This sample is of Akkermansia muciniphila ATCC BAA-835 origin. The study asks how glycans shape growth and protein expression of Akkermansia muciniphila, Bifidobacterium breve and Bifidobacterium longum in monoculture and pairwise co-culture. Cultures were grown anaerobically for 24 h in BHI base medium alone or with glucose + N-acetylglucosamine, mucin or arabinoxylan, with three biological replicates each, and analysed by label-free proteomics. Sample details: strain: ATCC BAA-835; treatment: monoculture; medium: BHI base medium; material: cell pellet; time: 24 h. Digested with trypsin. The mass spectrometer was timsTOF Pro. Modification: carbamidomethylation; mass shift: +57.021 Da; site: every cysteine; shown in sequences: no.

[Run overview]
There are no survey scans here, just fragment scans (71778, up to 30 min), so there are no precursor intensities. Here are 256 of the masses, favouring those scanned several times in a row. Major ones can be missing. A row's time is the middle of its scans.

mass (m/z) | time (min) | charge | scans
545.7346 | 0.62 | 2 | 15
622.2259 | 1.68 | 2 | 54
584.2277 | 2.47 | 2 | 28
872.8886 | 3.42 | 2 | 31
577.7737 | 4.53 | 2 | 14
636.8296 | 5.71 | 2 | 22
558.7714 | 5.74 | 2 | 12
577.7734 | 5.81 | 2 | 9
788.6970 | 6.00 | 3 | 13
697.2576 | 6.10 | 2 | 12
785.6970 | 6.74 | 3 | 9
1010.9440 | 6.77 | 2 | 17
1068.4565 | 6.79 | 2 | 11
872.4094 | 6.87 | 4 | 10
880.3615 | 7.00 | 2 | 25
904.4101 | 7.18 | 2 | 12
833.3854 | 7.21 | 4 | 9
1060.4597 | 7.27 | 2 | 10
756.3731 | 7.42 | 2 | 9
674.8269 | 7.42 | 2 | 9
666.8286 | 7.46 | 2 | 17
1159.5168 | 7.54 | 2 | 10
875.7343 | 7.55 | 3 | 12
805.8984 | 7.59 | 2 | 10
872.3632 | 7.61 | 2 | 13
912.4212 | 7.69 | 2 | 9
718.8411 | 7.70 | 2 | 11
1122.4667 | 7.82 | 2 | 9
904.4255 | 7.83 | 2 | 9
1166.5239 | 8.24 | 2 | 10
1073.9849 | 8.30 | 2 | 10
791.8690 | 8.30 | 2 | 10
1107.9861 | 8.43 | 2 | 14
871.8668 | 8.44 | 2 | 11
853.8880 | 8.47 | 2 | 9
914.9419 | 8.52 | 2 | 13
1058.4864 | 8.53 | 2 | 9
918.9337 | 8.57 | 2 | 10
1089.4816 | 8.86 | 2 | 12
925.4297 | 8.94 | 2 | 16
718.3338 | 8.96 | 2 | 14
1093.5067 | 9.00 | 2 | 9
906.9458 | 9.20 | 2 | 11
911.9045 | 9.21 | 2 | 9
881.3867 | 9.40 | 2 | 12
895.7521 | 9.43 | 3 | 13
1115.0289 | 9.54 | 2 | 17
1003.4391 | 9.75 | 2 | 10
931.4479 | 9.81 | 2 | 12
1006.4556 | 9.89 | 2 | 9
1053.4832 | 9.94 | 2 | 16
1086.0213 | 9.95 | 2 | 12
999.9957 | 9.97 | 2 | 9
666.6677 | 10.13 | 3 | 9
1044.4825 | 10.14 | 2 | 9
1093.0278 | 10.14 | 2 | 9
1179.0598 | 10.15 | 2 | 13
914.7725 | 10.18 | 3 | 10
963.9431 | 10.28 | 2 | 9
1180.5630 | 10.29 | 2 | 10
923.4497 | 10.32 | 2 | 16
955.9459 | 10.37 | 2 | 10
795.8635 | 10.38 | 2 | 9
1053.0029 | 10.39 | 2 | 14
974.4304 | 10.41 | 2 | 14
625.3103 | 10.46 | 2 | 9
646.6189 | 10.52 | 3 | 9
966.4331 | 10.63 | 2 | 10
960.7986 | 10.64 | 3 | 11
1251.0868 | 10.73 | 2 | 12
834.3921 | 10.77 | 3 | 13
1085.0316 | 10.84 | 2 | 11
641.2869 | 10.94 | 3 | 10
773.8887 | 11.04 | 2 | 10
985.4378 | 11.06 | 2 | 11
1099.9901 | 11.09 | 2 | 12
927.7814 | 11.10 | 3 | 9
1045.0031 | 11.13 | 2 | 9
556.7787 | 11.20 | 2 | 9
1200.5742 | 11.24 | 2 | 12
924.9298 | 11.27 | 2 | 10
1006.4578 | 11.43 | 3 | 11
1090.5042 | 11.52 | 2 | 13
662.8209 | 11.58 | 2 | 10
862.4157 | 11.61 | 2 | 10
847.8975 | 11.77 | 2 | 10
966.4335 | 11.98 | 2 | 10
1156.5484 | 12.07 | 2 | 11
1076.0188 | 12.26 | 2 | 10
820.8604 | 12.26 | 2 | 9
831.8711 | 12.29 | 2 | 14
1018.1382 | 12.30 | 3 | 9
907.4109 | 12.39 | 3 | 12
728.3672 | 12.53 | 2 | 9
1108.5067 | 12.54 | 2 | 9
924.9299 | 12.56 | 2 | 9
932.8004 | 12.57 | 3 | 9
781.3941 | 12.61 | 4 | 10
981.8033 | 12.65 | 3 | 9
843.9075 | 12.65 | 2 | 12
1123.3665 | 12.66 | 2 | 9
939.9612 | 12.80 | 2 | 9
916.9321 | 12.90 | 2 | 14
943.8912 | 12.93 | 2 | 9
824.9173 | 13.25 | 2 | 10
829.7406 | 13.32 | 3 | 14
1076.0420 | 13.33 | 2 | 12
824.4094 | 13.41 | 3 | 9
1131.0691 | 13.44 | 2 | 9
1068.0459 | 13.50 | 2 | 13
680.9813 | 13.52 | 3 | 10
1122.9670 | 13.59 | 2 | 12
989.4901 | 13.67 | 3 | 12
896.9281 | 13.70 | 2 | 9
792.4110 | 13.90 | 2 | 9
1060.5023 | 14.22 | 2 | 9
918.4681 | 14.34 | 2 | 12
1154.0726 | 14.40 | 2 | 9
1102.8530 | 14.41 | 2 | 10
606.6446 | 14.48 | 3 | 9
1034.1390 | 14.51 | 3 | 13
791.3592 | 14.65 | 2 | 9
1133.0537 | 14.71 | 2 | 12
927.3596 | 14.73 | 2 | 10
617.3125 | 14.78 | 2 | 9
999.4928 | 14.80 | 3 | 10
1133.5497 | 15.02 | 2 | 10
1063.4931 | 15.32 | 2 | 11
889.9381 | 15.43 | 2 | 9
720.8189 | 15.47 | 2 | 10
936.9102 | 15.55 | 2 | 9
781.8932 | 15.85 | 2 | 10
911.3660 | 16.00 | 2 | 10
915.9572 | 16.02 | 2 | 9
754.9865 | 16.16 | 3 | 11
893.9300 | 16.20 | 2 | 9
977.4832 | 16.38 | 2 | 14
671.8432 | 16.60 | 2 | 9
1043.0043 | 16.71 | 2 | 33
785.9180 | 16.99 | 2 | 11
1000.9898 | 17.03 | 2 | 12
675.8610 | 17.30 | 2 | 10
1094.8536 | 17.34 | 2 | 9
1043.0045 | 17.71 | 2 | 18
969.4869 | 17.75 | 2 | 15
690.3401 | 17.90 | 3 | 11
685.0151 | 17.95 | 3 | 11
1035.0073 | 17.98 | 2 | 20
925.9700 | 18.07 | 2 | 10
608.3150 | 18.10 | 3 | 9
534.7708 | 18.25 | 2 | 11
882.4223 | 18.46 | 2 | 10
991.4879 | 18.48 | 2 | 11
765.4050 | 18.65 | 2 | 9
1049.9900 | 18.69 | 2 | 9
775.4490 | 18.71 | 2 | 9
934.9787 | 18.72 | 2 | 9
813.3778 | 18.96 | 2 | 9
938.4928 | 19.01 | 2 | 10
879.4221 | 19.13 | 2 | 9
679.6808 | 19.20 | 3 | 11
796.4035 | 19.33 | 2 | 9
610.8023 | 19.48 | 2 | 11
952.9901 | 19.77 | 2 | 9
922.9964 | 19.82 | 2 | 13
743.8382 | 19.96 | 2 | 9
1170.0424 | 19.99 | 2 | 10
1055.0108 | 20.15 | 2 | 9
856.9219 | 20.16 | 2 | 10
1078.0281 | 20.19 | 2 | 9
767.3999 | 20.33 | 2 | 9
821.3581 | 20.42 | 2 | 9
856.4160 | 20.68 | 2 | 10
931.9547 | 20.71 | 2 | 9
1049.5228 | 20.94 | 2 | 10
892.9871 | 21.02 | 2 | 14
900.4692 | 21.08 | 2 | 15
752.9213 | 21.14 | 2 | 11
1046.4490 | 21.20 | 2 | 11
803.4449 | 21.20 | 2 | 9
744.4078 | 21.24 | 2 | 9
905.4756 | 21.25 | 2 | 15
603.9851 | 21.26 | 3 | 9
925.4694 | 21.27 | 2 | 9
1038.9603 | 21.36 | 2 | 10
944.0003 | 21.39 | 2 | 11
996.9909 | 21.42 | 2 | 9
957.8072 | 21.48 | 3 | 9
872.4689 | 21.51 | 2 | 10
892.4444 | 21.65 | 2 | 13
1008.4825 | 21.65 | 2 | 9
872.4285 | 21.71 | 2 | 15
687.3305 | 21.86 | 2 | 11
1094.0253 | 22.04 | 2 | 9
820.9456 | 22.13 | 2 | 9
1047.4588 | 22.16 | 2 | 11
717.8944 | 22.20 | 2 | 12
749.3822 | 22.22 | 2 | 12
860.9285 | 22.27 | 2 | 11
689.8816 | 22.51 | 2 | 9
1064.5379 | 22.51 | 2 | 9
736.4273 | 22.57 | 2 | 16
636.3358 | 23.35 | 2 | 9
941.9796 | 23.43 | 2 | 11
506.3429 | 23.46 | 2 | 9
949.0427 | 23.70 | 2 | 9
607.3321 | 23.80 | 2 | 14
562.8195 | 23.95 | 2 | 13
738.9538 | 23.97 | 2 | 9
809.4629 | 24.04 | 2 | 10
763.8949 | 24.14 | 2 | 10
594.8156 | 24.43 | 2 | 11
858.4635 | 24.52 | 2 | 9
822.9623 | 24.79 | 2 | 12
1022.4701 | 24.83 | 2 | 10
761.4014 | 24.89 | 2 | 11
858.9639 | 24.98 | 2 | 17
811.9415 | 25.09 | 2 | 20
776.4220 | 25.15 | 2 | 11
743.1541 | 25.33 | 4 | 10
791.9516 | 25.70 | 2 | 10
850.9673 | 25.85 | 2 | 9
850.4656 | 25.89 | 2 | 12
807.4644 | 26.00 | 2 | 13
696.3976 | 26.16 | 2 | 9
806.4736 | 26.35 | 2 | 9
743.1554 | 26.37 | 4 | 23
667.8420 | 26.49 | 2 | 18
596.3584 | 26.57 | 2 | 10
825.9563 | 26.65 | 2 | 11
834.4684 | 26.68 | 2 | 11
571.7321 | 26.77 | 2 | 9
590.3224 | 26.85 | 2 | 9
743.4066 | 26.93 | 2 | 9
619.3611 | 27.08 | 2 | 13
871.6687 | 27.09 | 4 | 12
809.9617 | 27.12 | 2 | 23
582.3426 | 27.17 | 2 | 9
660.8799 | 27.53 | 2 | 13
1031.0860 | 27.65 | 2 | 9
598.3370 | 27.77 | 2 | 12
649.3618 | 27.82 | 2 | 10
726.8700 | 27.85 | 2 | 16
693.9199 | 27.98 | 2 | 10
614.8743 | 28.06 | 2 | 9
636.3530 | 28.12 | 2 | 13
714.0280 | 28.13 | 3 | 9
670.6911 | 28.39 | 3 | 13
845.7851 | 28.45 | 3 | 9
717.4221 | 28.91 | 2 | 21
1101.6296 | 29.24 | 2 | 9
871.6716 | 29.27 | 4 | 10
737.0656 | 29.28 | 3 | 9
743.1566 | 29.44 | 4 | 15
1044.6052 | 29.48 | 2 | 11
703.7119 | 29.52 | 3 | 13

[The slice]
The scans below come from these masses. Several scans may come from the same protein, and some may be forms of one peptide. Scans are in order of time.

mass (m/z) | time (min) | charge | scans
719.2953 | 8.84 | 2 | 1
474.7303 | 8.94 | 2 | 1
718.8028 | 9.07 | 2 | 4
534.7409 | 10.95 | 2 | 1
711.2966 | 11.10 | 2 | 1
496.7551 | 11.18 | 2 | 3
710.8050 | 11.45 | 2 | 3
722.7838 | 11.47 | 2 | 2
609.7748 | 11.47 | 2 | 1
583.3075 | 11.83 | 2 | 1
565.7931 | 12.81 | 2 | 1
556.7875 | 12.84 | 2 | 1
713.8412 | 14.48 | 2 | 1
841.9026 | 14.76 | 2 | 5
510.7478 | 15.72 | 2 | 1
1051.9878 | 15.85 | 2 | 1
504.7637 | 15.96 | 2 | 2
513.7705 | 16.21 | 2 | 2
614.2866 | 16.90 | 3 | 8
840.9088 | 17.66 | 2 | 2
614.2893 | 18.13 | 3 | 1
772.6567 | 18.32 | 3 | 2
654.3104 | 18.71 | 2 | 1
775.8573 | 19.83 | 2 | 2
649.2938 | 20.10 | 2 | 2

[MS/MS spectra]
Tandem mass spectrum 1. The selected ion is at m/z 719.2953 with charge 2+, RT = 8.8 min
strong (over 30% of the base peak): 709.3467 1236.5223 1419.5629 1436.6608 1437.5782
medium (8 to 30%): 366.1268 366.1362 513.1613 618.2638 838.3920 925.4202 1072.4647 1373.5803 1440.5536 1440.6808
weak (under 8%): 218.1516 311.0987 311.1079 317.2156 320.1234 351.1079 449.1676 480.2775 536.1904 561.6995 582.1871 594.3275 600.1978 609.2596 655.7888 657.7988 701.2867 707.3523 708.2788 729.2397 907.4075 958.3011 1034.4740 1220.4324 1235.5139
Ions assigned: 218.1516 = y2 +AK | 317.2156 = y3 +V | 480.2775 = y4 +Y | 594.3275 = y5 +N | 709.3467 = y6 +N[Deamidated] | 838.3920 = y7 +E | 925.4202 = y8 +S | 1072.4647 = y9 +M[Oxidation] | 1235.5139 = y10 +Y | 618.2638 = y10 2+ | 366.1268 = b3 +SDY | 513.1613 = b4 +M[Oxidation] | 600.1978 = b5 +S | 729.2397 = b6 +E | 958.3011 = b8 +N[Deamidated]N | 1220.4324 = b10 +YV | 907.4075 = y8-H2O | 609.2596 = y10-H2O 2+ | 582.1871 = b5-H2O | 1437.5782 = p
Match: SDYM[Oxidation]SEN[Deamidated]NYVAK, strong, 85% or SDYM[Oxidation]SENN[Deamidated]YVAK, very weak, 10%
The doubt is over which residue is modified.

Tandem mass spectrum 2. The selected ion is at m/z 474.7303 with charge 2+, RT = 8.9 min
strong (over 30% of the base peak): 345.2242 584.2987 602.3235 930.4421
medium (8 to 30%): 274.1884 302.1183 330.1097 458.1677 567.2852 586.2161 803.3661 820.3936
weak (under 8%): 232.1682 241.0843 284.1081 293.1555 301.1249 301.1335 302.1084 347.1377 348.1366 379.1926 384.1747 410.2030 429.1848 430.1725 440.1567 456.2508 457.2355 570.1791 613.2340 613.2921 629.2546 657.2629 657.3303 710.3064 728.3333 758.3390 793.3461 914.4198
Ions assigned: 274.1884 = y2 +VR | 345.2242 = y3 +A | 602.3235 = y5 +QE | 820.3936 = y6 +W[Dioxidation] | 347.1377 = b2 +QW[Dioxidation] | 456.2508 = y4-H2O | 457.2355 = y4-NH3 | 293.1555 = y5-NH3 2+ | 803.3661 = y6-NH3 | 330.1097 = b2-NH3 | 458.1677 = b3-NH3 | 586.2161 = b4-H2O | 657.2629 = b5-H2O
Match: QW[Dioxidation]QEAVR, strong, 90%

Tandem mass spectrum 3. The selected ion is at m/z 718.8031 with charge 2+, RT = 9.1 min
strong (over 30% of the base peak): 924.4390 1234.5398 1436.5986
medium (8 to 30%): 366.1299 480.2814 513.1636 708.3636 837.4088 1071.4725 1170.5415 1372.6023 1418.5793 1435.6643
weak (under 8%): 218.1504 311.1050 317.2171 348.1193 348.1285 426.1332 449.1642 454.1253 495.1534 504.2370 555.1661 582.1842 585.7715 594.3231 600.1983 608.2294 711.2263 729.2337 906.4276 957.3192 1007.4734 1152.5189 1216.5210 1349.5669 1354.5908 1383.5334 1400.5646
Compared with scan 1, the neutral mass is about 0.98 Da lighter. Shared peaks include that scan's b3, b4, b5, b6, y2, y3, y4 and y5. Moved by the same mass: that scan's b8 to 957.3192, y6 to 708.3636, y7 to 837.4088, y8 to 924.4390, y9 to 1071.4725.
Ions assigned: 218.1504 = y2 +AK | 317.2171 = y3 +V | 480.2814 = y4 +Y | 594.3231 = y5 +N | 708.3636 = y6 +N | 837.4088 = y7 +E | 924.4390 = y8 +S | 1071.4725 = y9 +M[Oxidation] | 1234.5398 = y10 +Y | 1349.5669 = y11 +D | 366.1299 = b3 +SDY | 513.1636 = b4 +M[Oxidation] | 600.1983 = b5 +S | 729.2337 = b6 +E | 957.3192 = b8 +NN | 906.4276 = y8-H2O | 1007.4734 = y9-CH4SO | 1170.5415 = y10-CH4SO | 1216.5210 = y10-H2O | 348.1193 = b3-H2O | 449.1642 = b4-CH4SO | 495.1534 = b4-H2O | 582.1842 = b5-H2O | 711.2263 = b6-H2O | 1436.5986 = p | 311.1050 = internal-YM[Oxidation] | 426.1332 = internal-DYM[Oxidation]
Match: SDYM[Oxidation]SENNYVAK, very strong, 99%

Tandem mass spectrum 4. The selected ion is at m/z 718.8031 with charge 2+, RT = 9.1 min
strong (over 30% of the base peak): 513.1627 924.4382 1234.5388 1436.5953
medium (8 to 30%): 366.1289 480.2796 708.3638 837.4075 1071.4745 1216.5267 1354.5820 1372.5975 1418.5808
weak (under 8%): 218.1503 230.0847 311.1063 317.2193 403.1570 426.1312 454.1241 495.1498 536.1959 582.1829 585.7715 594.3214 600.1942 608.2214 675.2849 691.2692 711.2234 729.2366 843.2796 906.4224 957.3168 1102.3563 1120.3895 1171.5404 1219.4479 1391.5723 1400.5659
The same precursor as scan 3 and at about the same time. Recurring here: that scan's y3, y4, y5, y6, y7, y8, y9 and y10.
Ions assigned: 218.1503 = y2 +AK | 317.2193 = y3 +V | 480.2796 = y4 +Y | 594.3214 = y5 +N | 708.3638 = y6 +N | 837.4075 = y7 +E | 924.4382 = y8 +S | 1071.4745 = y9 +M[Oxidation] | 1234.5388 = y10 +Y | 675.2849 = y11 2+ +D | 366.1289 = b3 +SDY | 513.1627 = b4 +M[Oxidation] | 600.1942 = b5 +S | 729.2366 = b6 +E | 843.2796 = b7 +N | 957.3168 = b8 +N | 1120.3895 = b9 +Y | 1219.4479 = b10 +V | 906.4224 = y8-H2O | 1216.5267 = y10-H2O | 495.1498 = b4-H2O | 536.1959 = b5-CH4SO | 582.1829 = b5-H2O | 711.2234 = b6-H2O | 1436.5953 = p | 311.1063 = internal-YM[Oxidation] | 426.1312 = internal-DYM[Oxidation]
Match: SDYM[Oxidation]SENNYVAK, very strong, 99%

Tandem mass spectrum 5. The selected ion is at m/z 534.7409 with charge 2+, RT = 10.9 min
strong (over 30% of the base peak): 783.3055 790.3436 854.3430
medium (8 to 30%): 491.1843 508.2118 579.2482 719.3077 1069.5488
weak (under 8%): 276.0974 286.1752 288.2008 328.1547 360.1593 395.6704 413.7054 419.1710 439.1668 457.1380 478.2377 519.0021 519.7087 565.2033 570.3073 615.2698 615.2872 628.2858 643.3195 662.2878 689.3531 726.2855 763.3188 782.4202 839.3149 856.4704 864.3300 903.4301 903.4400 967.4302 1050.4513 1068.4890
Ions assigned: 508.2118 = y3 +W[Dioxidation]DR | 579.2482 = y4 +A | 726.2855 = y5 +M[Oxidation] | 783.3055 = y6 +G | 854.3430 = y7 +A | 967.4302 = y8 +I | 286.1752 = b3 +TIA | 491.1843 = y3-NH3 | 662.2878 = y5-CH4SO | 719.3077 = y6-CH4SO | 790.3436 = y7-CH4SO | 903.4301 = y8-CH4SO
Match: TIAGM[Oxidation]AW[Dioxidation]DR, strong, 85% or other, very weak, 15%

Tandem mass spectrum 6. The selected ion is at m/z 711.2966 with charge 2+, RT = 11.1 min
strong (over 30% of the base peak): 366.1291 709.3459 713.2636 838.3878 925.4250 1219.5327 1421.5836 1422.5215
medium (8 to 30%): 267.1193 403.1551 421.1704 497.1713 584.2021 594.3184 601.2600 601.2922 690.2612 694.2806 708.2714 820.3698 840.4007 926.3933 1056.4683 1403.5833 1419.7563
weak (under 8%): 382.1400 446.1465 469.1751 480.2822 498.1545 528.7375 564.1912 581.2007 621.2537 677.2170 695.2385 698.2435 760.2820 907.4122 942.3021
Relative to scan 1, the neutral mass is about 16.00 Da lighter. Recurring here: scan 1's b3, y4, y5, y6, y7 and y8. Moved by the same mass: scan 1's b4 to 497.1713, b5 to 584.2021, b8 to 942.3021, y9 to 1056.4683, y10 to 1219.5327.
Ions assigned: 480.2822 = y4 | 594.3184 = y5 +N | 709.3459 = y6 +N[Deamidated] | 838.3878 = y7 +E | 925.4250 = y8 +S | 1056.4683 = y9 +M | 528.7375 = y9 2+ | 1219.5327 = y10 +Y | 366.1291 = b3 +SDY | 497.1713 = b4 +M | 584.2021 = b5 +S | 942.3021 = b8 +EN[Deamidated]N | 820.3698 = y7-H2O | 907.4122 = y8-H2O | 601.2600 = y10-H2O 2+ | 695.2385 = b6-H2O | 469.1751 = a4 | 1421.5836 = p | 382.1400 = internal-YMS
Match: SDYMSEN[Deamidated]NYVAK, strong, 90% or SDYMSENN[Deamidated]YVAK, very weak, 10%
The doubt is over which residue is modified.

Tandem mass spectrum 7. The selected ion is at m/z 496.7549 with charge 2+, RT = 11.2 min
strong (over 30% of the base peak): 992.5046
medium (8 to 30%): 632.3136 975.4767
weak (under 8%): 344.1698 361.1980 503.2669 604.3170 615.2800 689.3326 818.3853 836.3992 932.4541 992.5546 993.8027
Ions assigned: 361.1980 = y2 +WR | 689.3326 = y5 +QAE | 836.3992 = y6 +F | 503.2669 = b4 | 632.3136 = b5 +E | 818.3853 = b6 +W | 344.1698 = y2-NH3 | 615.2800 = b5-NH3 | 604.3170 = a5 | 992.5046 = p
Match: RFQAEWR, very strong, 99%

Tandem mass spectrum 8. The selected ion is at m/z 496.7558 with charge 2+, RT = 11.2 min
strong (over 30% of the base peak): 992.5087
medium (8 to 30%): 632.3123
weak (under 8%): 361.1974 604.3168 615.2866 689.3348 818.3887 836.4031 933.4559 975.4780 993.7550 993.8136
The same precursor as scan 7 and at about the same time. Recurring here: that scan's b5, b6, y2, y5 and y6.
Ions assigned: 361.1974 = y2 +WR | 689.3348 = y5 +QAE | 836.4031 = y6 +F | 632.3123 = b5 | 818.3887 = b6 +W | 615.2866 = b5-NH3 | 604.3168 = a5 | 992.5087 = p
Match: RFQAEWR, strong, 90%

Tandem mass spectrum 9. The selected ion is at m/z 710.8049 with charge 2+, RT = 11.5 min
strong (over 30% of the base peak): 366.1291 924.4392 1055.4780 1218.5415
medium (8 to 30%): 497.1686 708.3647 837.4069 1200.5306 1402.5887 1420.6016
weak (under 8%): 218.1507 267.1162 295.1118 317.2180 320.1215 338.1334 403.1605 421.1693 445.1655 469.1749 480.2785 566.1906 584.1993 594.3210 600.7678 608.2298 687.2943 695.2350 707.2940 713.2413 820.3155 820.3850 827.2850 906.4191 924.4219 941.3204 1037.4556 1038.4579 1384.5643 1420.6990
Compared with scan 6, the neutral mass is about 0.98 Da lighter. Shared peaks include scan 6's b3, b4, b5, y4 and y5. Shifted by that mass: scan 6's b8 to 941.3204, y6 to 708.3647, y7 to 837.4069, y8 to 924.4392, y9 to 1055.4780.
Ions assigned: 218.1507 = y2 +AK | 317.2180 = y3 +V | 480.2785 = y4 +Y | 594.3210 = y5 +N | 708.3647 = y6 +N | 837.4069 = y7 +E | 924.4392 = y8 +S | 1055.4780 = y9 +M | 1218.5415 = y10 +Y | 366.1291 = b3 +SDY | 497.1686 = b4 +M | 584.1993 = b5 +S | 713.2413 = b6 +E | 827.2850 = b7 +N | 941.3204 = b8 +N | 820.3850 = y7-NH3 | 1038.4579 = y9-NH3 | 1200.5306 = y10-H2O | 600.7678 = y10-H2O 2+ | 566.1906 = b5-H2O | 695.2350 = b6-H2O | 338.1334 = a3 | 469.1749 = a4 | 1420.6016 = p | 267.1162 = internal-YM-CO | 295.1118 = internal-YM | 445.1655 = internal-SENN
Match: SDYMSENNYVAK, very strong, 99%

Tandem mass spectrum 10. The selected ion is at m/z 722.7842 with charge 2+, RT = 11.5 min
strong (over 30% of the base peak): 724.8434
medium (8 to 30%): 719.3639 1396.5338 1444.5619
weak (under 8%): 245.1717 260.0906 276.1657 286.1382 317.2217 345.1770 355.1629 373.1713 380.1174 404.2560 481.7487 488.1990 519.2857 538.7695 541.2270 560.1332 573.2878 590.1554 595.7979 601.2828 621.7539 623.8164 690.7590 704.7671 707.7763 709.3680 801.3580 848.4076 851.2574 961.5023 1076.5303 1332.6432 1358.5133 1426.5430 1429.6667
Ions assigned: 317.2217 = y3 +VAK | 621.7539 = y10 2+ | 851.2574 = b7 | 1444.5619 = p
Match: SDYMSENNYVAK plus an aluminium ion in place of three protons (+23.958 Da), site not determined, weak, 40% or other, weak, 60%

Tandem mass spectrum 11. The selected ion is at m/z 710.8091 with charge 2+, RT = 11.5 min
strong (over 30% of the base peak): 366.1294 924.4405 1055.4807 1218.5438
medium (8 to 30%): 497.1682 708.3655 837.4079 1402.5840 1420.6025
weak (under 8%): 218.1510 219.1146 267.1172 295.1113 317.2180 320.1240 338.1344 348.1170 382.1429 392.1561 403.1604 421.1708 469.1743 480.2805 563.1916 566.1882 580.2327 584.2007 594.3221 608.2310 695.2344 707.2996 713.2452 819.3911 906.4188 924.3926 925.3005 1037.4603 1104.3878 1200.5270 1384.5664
Same precursor as scan 9 and at about the same time. Shared peaks include that scan's y3, y4, y5, y6, y7, y8, y9 and y10.
Ions assigned: 218.1510 = y2 +AK | 317.2180 = y3 +V | 480.2805 = y4 +Y | 594.3221 = y5 +N | 708.3655 = y6 +N | 837.4079 = y7 +E | 924.4405 = y8 +S | 1055.4807 = y9 +M | 1218.5438 = y10 +Y | 366.1294 = b3 +SDY | 497.1682 = b4 +M | 584.2007 = b5 +S | 713.2452 = b6 +E | 1104.3878 = b9 +NNY | 819.3911 = y7-H2O | 1037.4603 = y9-H2O | 1200.5270 = y10-H2O | 348.1170 = b3-H2O | 566.1882 = b5-H2O | 695.2344 = b6-H2O | 338.1344 = a3 | 469.1743 = a4 | 1420.6025 = p | 267.1172 = internal-YM-CO | 295.1113 = internal-YM | 382.1429 = internal-YMS | 392.1561 = internal-NNY
Match: SDYMSENNYVAK, strong, 90%

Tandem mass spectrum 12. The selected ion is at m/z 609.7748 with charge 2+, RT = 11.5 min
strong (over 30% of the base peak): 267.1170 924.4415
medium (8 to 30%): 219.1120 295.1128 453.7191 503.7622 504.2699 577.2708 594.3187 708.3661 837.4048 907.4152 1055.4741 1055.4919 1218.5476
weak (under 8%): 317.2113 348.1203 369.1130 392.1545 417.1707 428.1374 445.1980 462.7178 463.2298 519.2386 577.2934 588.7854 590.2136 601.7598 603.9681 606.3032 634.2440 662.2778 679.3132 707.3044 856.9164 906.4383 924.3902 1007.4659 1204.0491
Against scan 9, this peptide measures about 202.06 Da lighter. Shared peaks include that scan's y3, y5, y6, y7, y8 and y9. Shifted by that mass: scan 9's b4 to 295.1128 (b2 here).
Ions assigned: 317.2113 = y3 +VAK | 594.3187 = y5 +NY | 708.3661 = y6 +N | 837.4048 = y7 +E | 924.4415 = y8 +S | 462.7178 = y8 2+ | 1055.4741 = y9 +M | 295.1128 = b2 +YM | 577.2934 = y5-NH3 | 906.4383 = y8-H2O | 907.4152 = y8-NH3 | 453.7191 = y8-H2O 2+ | 519.2386 = y9-H2O 2+ | 267.1170 = a2 | 348.1203 = internal-MSE | 392.1545 = internal-NNY
Match: YMSENNYVAK, very strong, 99%

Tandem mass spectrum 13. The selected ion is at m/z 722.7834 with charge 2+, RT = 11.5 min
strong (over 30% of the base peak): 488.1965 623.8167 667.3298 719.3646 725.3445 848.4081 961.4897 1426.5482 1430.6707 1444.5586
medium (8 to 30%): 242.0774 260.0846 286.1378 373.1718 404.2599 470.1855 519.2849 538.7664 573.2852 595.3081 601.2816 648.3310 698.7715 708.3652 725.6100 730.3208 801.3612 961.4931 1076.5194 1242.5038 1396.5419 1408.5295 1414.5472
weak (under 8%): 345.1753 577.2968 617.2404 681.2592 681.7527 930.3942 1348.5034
Ions assigned: 708.3652 = y6 | 1242.5038 = y10 | 577.2968 = y5-NH3 | 930.3942 = y8-H2O | 1444.5586 = p
Match: SDYMSENNYVAK and an aluminium ion in place of three protons (+23.958 Da), position not fixed by the fragments, weak, 40% or other, weak, 60%

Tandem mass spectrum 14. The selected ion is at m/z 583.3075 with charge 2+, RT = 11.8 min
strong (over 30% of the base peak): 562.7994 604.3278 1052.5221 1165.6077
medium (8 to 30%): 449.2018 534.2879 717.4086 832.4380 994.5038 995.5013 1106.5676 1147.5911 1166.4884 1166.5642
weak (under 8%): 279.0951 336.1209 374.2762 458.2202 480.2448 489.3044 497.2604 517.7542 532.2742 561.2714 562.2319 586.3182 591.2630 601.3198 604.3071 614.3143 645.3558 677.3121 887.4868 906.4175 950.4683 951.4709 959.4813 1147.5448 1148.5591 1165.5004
Ions assigned: 374.2762 = y3 +KVK | 489.3044 = y4 +D | 604.3278 = y5 +N[Deamidated] | 717.4086 = y6 +I | 832.4380 = y7 +D | 995.5013 = y8 +Y | 1052.5221 = y9 +G | 449.2018 = b4 | 677.3121 = b6 +IN[Deamidated] | 586.3182 = y5-H2O | 517.7542 = y9-H2O 2+ | 1165.6077 = p | 336.1209 = internal-GYD | 458.2202 = internal-N[Deamidated]DKV
Match: LGYDIN[Deamidated]DKVK, very strong, 99%

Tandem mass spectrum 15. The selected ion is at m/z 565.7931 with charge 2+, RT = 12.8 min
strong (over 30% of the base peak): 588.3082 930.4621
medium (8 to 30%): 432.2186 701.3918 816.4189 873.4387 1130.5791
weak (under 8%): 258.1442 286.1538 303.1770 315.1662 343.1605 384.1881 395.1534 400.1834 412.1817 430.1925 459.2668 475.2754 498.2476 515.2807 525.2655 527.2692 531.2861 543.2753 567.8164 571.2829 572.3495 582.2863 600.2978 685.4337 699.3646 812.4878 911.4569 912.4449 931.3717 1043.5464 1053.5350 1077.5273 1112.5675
Ions assigned: 303.1770 = y2 +QR | 432.2186 = y3 +E | 531.2861 = y4 +V | 588.3082 = y5 +G | 701.3918 = y6 +L | 816.4189 = y7 +D | 873.4387 = y8 +G | 930.4621 = y9 +G | 1043.5464 = y10 +L | 258.1442 = b3 +SLG | 315.1662 = b4 +G | 430.1925 = b5 +D | 543.2753 = b6 +L | 600.2978 = b7 +G | 699.3646 = b8 +V | 286.1538 = y2-NH3 | 571.2829 = y5-NH3 | 912.4449 = y9-H2O | 412.1817 = b5-H2O | 525.2655 = b6-H2O | 582.2863 = b7-H2O | 515.2807 = a6 | 1130.5791 = p | 343.1605 = internal-LGGD
Match: SLGGDLGVEQR, very strong, 99%

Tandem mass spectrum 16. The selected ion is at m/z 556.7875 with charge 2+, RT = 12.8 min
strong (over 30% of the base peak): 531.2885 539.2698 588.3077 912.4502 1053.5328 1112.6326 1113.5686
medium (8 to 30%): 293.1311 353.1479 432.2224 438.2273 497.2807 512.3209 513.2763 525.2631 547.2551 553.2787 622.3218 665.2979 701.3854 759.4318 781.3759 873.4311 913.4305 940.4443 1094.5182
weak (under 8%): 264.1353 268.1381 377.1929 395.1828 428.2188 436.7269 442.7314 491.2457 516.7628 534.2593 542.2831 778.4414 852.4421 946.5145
Compared with scan 15, the neutral mass is about 18.01 Da lighter. The peaks in common include that scan's y3, y4, y5 and y6. Shifted by that mass: that scan's b6 to 525.2631, y9 to 912.4502.
Ions assigned: 432.2224 = y3 +EQR | 531.2885 = y4 +V | 588.3077 = y5 +G | 701.3854 = y6 +L | 428.2188 = y8 2+ +GD[Dehydrated] | 912.4502 = y9 +G | 513.2763 = y10 2+ +L | 525.2631 = b6 | 781.3759 = y7-NH3
Match: SLGGD[Dehydrated]LGVEQR, moderate, 80% or S[Dehydrated]LGGDLGVEQR, very weak, 5% or other, very weak, 15%
The doubt is over which residue is modified.

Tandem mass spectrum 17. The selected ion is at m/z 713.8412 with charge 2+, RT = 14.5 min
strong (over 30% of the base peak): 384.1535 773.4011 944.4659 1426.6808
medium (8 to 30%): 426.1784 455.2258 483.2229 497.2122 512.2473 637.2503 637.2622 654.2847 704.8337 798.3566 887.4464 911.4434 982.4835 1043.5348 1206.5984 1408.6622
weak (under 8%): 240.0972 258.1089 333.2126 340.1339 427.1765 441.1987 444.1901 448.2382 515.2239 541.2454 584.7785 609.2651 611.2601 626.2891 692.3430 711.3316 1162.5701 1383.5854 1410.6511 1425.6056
Ions assigned: 333.2126 = y3 +VSK | 448.2382 = y4 +D | 773.4011 = y7 +PDL | 887.4464 = y8 +N | 944.4659 = y9 +G | 1043.5348 = y10 +V | 1206.5984 = y11 +Y | 384.1535 = b3 +YGY | 483.2229 = b4 +V | 654.2847 = b6 +GN | 637.2622 = b6-NH3 | 455.2258 = a4 | 626.2891 = a6 | 704.8337 = p-H2O 2+ | 1426.6808 = p | 441.1987 = internal-PDLD
Match: YGYVGNPDLDVSK, very strong, 99%

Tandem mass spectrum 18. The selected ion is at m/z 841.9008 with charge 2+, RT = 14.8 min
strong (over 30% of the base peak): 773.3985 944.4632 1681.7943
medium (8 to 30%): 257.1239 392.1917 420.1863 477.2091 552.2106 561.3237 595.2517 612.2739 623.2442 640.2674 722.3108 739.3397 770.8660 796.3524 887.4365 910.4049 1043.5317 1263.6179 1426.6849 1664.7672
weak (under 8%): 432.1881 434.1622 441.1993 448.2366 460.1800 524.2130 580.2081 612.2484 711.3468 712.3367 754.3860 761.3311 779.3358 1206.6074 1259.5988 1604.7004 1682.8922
Relative to scan 17, this peptide measures about 256.12 Da heavier. Recurring here: that scan's y4, y7, y8, y9, y10 and y11. Moved by the same mass: that scan's b3 to 640.2674 (b6 here), b4 to 739.3397 (b7 here), b6 to 910.4049 (b9 here).
Ions assigned: 448.2366 = y4 | 561.3237 = y5 +L | 773.3985 = y7 +PD | 887.4365 = y8 +N | 944.4632 = y9 +G | 1043.5317 = y10 +V | 1206.6074 = y11 +Y | 1263.6179 = y12 +G | 1426.6849 = y13 +Y | 770.8660 = y14 2+ +N | 257.1239 = b3 +AAN | 420.1863 = b4 +Y | 477.2091 = b5 +G | 640.2674 = b6 +Y | 739.3397 = b7 +V | 796.3524 = b8 +G | 910.4049 = b9 +N | 460.1800 = b5-NH3 | 623.2442 = b6-NH3 | 722.3108 = b7-NH3 | 779.3358 = b8-NH3 | 392.1917 = a4 | 612.2739 = a6 | 711.3468 = a7 | 441.1993 = internal-PDLD
Match: AANYGYVGNPDLDVSK, very strong, 99%

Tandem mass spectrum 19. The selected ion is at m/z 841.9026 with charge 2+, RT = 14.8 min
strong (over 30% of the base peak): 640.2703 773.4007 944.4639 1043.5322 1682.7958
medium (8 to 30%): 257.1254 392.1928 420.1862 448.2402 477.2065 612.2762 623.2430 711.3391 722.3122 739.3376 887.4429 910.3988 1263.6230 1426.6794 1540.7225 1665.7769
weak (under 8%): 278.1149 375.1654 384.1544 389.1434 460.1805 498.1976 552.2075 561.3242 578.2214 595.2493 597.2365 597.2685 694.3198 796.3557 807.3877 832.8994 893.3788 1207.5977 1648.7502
The same precursor as scan 18 and at about the same time. The peaks in common include that scan's y4, y5, y7, y8, y9, y10, y12 and y13.
Ions assigned: 448.2402 = y4 | 561.3242 = y5 +L | 773.4007 = y7 +PD | 887.4429 = y8 +N | 944.4639 = y9 +G | 1043.5322 = y10 +V | 1263.6230 = y12 +GY | 1426.6794 = y13 +Y | 1540.7225 = y14 +N | 257.1254 = b3 +AAN | 420.1862 = b4 +Y | 477.2065 = b5 +G | 640.2703 = b6 +Y | 739.3376 = b7 +V | 796.3557 = b8 +G | 910.3988 = b9 +N | 460.1805 = b5-NH3 | 623.2430 = b6-NH3 | 722.3122 = b7-NH3 | 893.3788 = b9-NH3 | 392.1928 = a4 | 612.2762 = a6 | 711.3391 = a7 | 832.8994 = p-H2O 2+ | 1682.7958 = p | 278.1149 = internal-NY | 384.1544 = internal-YGY | 498.1976 = internal-NYGY
Match: AANYGYVGNPDLDVSK, very strong, 99%

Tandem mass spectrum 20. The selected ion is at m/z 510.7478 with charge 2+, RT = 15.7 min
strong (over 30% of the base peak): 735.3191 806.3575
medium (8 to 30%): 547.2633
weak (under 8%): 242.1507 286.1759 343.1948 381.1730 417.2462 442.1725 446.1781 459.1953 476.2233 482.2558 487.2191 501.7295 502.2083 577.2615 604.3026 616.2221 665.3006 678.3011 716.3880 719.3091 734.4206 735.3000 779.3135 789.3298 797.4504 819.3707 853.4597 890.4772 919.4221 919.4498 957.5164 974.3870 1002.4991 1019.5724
Relative to scan 5, the neutral mass is about 47.99 Da lighter. The peaks in common include scan 5's b3. Moved by the same mass: scan 5's y5 to 678.3011, y6 to 735.3191, y7 to 806.3575, y8 to 919.4498.
Ions assigned: 476.2233 = y3 +WDR | 547.2633 = y4 +A | 678.3011 = y5 +M | 735.3191 = y6 +G | 806.3575 = y7 +A | 919.4498 = y8 +I | 286.1759 = b3 +TIA | 343.1948 = b4 +G | 459.1953 = y3-NH3 | 789.3298 = y7-NH3 | 242.1507 = internal-IAG
Match: TIAGMAWDR, very strong, 99%

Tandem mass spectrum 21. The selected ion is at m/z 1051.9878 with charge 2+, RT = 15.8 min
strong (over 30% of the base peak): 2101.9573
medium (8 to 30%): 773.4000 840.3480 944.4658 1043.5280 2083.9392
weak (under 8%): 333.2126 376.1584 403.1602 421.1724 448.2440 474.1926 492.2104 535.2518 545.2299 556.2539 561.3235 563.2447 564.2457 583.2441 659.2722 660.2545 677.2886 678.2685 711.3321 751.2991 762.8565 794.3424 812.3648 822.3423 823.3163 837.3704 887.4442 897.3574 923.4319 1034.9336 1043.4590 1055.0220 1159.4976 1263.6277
Relative to scan 19, this peptide measures about 420.17 Da heavier. Recurring here: that scan's y4, y5, y7, y8, y9, y10 and y12. Moved by the same mass: scan 19's b3 to 677.2886 (b6 here), b4 to 840.3480 (b7 here), b5 to 897.3574 (b8 here), b7 to 1159.4976 (b10 here).
Ions assigned: 333.2126 = y3 +VSK | 448.2440 = y4 +D | 561.3235 = y5 +L | 773.4000 = y7 +PD | 887.4442 = y8 +N | 944.4658 = y9 +G | 1043.5280 = y10 +V | 1263.6277 = y12 +GY | 923.4319 = y17 2+ | 421.1724 = b3 +EQY | 492.2104 = b4 +A | 563.2447 = b5 +A | 677.2886 = b6 +N | 840.3480 = b7 +Y | 897.3574 = b8 +G | 1159.4976 = b10 +YV | 403.1602 = b3-H2O | 474.1926 = b4-H2O | 545.2299 = b5-H2O | 659.2722 = b6-H2O | 660.2545 = b6-NH3 | 822.3423 = b7-H2O | 823.3163 = b7-NH3 | 535.2518 = a5 | 1043.4590 = p-NH3 2+
Match: EQYAANYGYVGNPDLDVSK, very strong, 99%

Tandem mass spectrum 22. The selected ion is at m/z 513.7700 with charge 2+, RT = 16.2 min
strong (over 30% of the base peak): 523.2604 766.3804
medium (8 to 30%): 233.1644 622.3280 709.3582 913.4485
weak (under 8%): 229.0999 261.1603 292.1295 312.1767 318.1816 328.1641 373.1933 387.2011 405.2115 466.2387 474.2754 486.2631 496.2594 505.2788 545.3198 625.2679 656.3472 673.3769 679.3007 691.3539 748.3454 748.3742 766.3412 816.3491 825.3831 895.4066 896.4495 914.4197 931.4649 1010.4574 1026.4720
Ions assigned: 466.2387 = y4 | 523.2604 = y5 +G | 622.3280 = y6 +V | 709.3582 = y7 +S | 766.3804 = y8 +G | 913.4485 = y9 +F | 261.1603 = b2 +IF | 318.1816 = b3 +G | 405.2115 = b4 +S | 691.3539 = y7-H2O | 748.3742 = y8-H2O | 387.2011 = b4-H2O | 233.1644 = a2 | 292.1295 = internal-FGS
Match: IFGSVGSGFR, very strong, 99%

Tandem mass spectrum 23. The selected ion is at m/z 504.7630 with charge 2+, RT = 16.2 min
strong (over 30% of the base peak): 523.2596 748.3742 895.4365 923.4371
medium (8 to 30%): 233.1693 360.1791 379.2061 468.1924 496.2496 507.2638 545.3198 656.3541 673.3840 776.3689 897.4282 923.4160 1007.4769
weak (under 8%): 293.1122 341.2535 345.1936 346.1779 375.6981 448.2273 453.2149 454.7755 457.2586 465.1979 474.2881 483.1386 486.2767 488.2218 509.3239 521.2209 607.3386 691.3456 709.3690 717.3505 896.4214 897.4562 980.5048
Compared with scan 22, the neutral mass is about 18.01 Da lighter. Shared peaks include that scan's y5. Moved by the same mass: that scan's y7 to 691.3456, y8 to 748.3742, y9 to 895.4365.
Ions assigned: 379.2061 = y3 +GFR | 523.2596 = y5 +GS | 691.3456 = y7 +S[Dehydrated]V | 346.1779 = y7 2+ | 748.3742 = y8 +G | 895.4365 = y9 +F | 448.2273 = y9 2+ | 486.2767 = b5 | 233.1693 = a2 | 496.2496 = p-NH3 2+
Match: IFGS[Dehydrated]VGSGFR, moderate, 80% or IFGSVGS[Dehydrated]GFR, very weak, 5% or other, very weak, 15%
The doubt is over which residue is modified.

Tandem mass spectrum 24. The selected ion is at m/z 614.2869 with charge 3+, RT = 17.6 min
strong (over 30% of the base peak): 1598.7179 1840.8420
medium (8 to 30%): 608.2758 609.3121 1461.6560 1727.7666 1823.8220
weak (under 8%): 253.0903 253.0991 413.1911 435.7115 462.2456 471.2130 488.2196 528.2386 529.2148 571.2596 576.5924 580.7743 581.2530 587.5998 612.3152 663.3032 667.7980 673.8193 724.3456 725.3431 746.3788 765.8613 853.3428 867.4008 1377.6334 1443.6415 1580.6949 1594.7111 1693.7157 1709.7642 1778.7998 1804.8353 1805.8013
Ions assigned: 462.2456 = y3 +TWR | 609.3121 = y4 +F | 746.3788 = y5 +H | 580.7743 = y8 2+ +WNN | 673.8193 = y10 2+ +SV | 1461.6560 = y11 +D | 1598.7179 = y12 +H | 1727.7666 = y13 +E | 576.5924 = y13 3+ | 867.4008 = b7 | 1443.6415 = y11-H2O | 1580.6949 = y12-H2O | 1709.7642 = y13-H2O | 663.3032 = b6-H2O | 608.2758 = p-H2O 3+ | 1840.8420 = p
Match: LEHDSVWNNHFTWR, very strong, 99%

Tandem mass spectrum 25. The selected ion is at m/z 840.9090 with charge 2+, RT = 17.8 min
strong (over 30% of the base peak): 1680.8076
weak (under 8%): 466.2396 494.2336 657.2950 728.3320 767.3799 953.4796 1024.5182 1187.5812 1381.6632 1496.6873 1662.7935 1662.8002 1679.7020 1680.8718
Ions assigned: 767.3799 = y6 | 953.4796 = y8 +SV | 1024.5182 = y9 +A | 1187.5812 = y10 +Y | 1381.6632 = y12 +GH | 1496.6873 = y13 +D | 494.2336 = b5 | 657.2950 = b6 +Y | 728.3320 = b7 +A | 466.2396 = a5 | 1680.8076 = p
Match: LADGHYASVTGFWTR, strong, 90%

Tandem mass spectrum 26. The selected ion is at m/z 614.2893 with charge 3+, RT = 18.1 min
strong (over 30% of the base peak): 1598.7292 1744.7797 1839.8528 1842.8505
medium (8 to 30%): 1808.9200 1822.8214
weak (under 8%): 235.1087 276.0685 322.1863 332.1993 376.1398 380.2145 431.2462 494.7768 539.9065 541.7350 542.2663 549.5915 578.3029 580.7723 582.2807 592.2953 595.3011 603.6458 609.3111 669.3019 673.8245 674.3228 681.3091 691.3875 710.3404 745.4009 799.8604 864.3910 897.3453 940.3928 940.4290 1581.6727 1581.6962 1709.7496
Same precursor as scan 24. The peaks in common include that scan's y4, y8 2+, y10 2+ and y12.
Ions assigned: 609.3111 = y4 | 580.7723 = y8 2+ | 673.8245 = y10 2+ +SV | 1598.7292 = y12 +HD | 799.8604 = y12 2+ | 864.3910 = y13 2+ +E | 681.3091 = b6 | 592.2953 = y4-NH3 | 1581.6962 = y12-NH3 | 1709.7496 = y13-H2O | 674.3228 = y10 2+ 13C
Match: LEHDSVWNNHFTWR, strong, 90%

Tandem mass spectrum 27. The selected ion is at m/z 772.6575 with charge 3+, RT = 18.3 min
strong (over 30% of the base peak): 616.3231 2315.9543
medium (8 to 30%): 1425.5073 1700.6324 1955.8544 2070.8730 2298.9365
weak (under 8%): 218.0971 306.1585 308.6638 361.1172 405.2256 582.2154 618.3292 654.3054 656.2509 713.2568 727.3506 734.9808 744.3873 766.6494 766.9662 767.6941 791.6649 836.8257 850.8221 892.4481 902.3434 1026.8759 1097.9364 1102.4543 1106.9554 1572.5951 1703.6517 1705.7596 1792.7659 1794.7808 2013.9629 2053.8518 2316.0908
Ions assigned: 306.1585 = y2 +MR | 405.2256 = y3 +V | 616.3231 = y5 +PN | 308.6638 = y5 2+ | 744.3873 = y6 +Q | 654.3054 = y11 2+ | 1705.7596 = y14 +CHT | 1792.7659 = y15 +S | 1955.8544 = y16 +Y | 2070.8730 = y17 +D | 361.1172 = b3 +NMD | 582.2154 = b10 2+ | 1425.5073 = b12 +FD | 713.2568 = b12 2+ | 1572.5951 = b13 +F | 1700.6324 = b14 +Q | 850.8221 = b14 2+ | 727.3506 = y6-NH3 | 2053.8518 = y17-NH3 | 218.0971 = a2 | 766.6494 = p-H2O 3+ | 2315.9543 = p
Match: NMDYSCHTPGFDFQPNVMR, very strong, 99%

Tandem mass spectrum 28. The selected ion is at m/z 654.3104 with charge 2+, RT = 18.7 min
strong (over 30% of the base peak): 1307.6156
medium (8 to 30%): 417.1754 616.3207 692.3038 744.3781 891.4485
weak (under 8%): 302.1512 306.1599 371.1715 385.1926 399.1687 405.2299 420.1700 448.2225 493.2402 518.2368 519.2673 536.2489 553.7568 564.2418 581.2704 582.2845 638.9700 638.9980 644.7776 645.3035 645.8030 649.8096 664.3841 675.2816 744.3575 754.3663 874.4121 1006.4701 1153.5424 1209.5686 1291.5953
Relative to scan 27, the neutral mass is about 1008.34 Da lighter. Shared peaks include that scan's y2, y3, y5 and y6. Shifted by that mass: that scan's b13 to 564.2418 (b5 here), b14 to 692.3038 (b6 here).
Ions assigned: 306.1599 = y2 +MR | 405.2299 = y3 +V | 519.2673 = y4 +N | 616.3207 = y5 +P | 744.3781 = y6 +Q | 891.4485 = y7 +F | 1006.4701 = y8 +D | 1153.5424 = y9 +F | 302.1512 = b3 +PGF | 417.1754 = b4 +D | 564.2418 = b5 +F | 692.3038 = b6 +Q | 874.4121 = y7-NH3 | 399.1687 = b4-H2O | 675.2816 = b6-NH3 | 536.2489 = a5 | 645.3035 = p-H2O 2+ | 645.8030 = p-NH3 2+ | 1307.6156 = p
Match: PGFDFQPNVMR, very strong, 99%

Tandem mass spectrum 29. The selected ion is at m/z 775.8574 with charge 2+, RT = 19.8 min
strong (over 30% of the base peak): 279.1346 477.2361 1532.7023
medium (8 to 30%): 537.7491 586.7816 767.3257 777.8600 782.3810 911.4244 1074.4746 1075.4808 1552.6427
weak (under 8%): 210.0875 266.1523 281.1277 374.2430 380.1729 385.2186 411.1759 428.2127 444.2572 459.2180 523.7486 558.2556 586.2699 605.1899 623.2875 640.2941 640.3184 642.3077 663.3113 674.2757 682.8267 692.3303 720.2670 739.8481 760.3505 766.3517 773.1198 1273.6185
Ions assigned: 279.1346 = y2 +PY | 477.2361 = y4 +PT | 640.2941 = y5 +Y | 385.2186 = b3 +RLD | 782.3810 = b6 +SYF | 911.4244 = b7 +E | 1074.4746 = b8 +Y | 537.7491 = b8 2+ | 586.2699 = b9 2+ +P | 459.2180 = y4-H2O
Match: RLDSYFEYPTPY, very strong, 99%

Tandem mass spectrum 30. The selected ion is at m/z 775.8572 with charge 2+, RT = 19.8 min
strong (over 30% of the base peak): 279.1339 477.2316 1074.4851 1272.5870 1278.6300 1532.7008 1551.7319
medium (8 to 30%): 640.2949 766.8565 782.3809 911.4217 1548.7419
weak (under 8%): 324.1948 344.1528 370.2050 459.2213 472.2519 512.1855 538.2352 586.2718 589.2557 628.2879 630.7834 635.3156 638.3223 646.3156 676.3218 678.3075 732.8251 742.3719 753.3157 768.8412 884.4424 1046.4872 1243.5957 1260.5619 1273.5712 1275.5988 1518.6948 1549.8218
The same precursor as scan 29 and at about the same time. Recurring here: scan 29's b6, b7, b8, b9 2+, y2, y4 and y5.
Ions assigned: 279.1339 = y2 +PY | 477.2316 = y4 +PT | 640.2949 = y5 +Y | 472.2519 = b4 | 635.3156 = b5 +Y | 782.3809 = b6 +F | 911.4217 = b7 +E | 1074.4851 = b8 +Y | 586.2718 = b9 2+ +P | 1272.5870 = b10 +T | 459.2213 = y4-H2O | 628.2879 = b10-NH3 2+ | 676.3218 = b11-H2O 2+ | 1046.4872 = a8 | 766.8565 = p-H2O 2+
Match: RLDSYFEYPTPY, very strong, 99%

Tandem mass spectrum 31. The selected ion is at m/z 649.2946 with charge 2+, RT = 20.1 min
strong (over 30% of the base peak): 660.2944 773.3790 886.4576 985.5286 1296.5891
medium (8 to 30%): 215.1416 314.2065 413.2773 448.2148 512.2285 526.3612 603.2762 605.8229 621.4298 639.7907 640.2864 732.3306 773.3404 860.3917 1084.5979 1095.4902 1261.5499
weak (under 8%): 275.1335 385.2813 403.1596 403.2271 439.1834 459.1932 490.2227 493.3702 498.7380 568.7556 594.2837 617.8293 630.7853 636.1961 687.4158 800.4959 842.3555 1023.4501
Ions assigned: 275.1335 = y3 +AAN | 842.3555 = y7 | 732.3306 = b6 | 860.3917 = b7 +Q | 1023.4501 = b8 +Y | 640.2864 = p-H2O 2+
Match: APTWFEQYAAN, moderate, 80% or other, very weak, 20%

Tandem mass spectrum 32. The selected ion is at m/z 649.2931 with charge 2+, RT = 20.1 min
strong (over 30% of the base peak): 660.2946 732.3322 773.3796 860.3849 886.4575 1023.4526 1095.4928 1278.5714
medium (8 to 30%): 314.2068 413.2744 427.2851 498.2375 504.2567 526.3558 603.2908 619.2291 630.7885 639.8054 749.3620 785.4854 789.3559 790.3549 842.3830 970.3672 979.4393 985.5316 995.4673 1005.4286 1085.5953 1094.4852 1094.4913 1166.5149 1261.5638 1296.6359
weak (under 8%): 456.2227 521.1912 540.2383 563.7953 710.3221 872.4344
Ions assigned: 456.2227 = b4 | 603.2908 = b5 +F | 732.3322 = b6 +E | 860.3849 = b7 +Q | 1023.4526 = b8 +Y | 1094.4913 = b9 +A | 789.3559 = internal-PTWFEQ | 790.3549 = internal-PTWFEQ 13C
Match: APTWFEQYAAN, very strong, 99%

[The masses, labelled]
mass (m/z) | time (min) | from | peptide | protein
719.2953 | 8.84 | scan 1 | SDYM[Oxidation]SEN[Deamidated]NYVAK (site uncertain) | TonB-dependent receptor (B2UM58)
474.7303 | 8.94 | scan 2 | QW[Dioxidation]QEAVR | TonB-dependent receptor (B2UM58)
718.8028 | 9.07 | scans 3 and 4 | SDYM[Oxidation]SENNYVAK | TonB-dependent receptor (B2UM58)
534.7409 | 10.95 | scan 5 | TIAGM[Oxidation]AW[Dioxidation]DR | TonB-dependent receptor (B2UM58)
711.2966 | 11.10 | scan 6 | SDYMSEN[Deamidated]NYVAK (site uncertain) | TonB-dependent receptor (B2UM58)
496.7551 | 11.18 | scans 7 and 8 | RFQAEWR | TonB-dependent receptor (B2UM58)
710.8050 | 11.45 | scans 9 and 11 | SDYMSENNYVAK | TonB-dependent receptor (B2UM58)
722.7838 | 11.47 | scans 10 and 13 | SDYMSENNYVAK with an aluminium ion in place of three protons (+23.958 Da) (unlocalised) (only a guess) | TonB-dependent receptor (B2UM58), if the peptide is right
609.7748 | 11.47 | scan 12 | YMSENNYVAK | TonB-dependent receptor (B2UM58)
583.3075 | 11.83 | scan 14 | LGYDIN[Deamidated]DKVK | TonB-dependent receptor (B2UM58)
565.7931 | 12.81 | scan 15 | SLGGDLGVEQR | TonB-dependent receptor (B2UM58)
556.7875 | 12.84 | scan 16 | SLGGD[Dehydrated]LGVEQR (site uncertain) | TonB-dependent receptor (B2UM58)
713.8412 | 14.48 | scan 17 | YGYVGNPDLDVSK | TonB-dependent receptor (B2UM58)
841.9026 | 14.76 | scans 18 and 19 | AANYGYVGNPDLDVSK | TonB-dependent receptor (B2UM58)
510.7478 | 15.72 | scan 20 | TIAGMAWDR | TonB-dependent receptor (B2UM58)
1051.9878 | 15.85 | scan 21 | EQYAANYGYVGNPDLDVSK | TonB-dependent receptor (B2UM58)
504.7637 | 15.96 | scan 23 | IFGS[Dehydrated]VGSGFR (site uncertain) | TonB-dependent receptor (B2UM58)
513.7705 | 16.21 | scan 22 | IFGSVGSGFR | TonB-dependent receptor (B2UM58)
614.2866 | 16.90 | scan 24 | LEHDSVWNNHFTWR | TonB-dependent receptor (B2UM58)
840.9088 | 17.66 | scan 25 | LADGHYASVTGFWTR | TonB-dependent receptor (B2UM58)
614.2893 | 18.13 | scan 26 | LEHDSVWNNHFTWR | TonB-dependent receptor (B2UM58)
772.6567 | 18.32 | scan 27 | NMDYSCHTPGFDFQPNVMR | TonB-dependent receptor (B2UM58)
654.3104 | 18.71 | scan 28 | PGFDFQPNVMR | TonB-dependent receptor (B2UM58)
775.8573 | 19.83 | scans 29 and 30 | RLDSYFEYPTPY | TonB-dependent receptor (B2UM58)
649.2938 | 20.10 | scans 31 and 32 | APTWFEQYAAN | TonB-dependent receptor (B2UM58)

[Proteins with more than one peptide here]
- Scans 1, 2, 3, 4, 5, 6, 7, 8, 9, 11, 12, 14, 15, 16, 17, 18, 19, 20, 21, 22, 23, 24, 25, 26, 27, 28, 29, 30 and 32: 17 peptides of TonB-dependent receptor (Amuc_1684, B2UM58). These scans cover residues 244-260, 267-278, 326-344, 347-353, 364-384, 413-426 and 442-501 of its 668 residues. Scans 10, 13 and 31 may belong here too.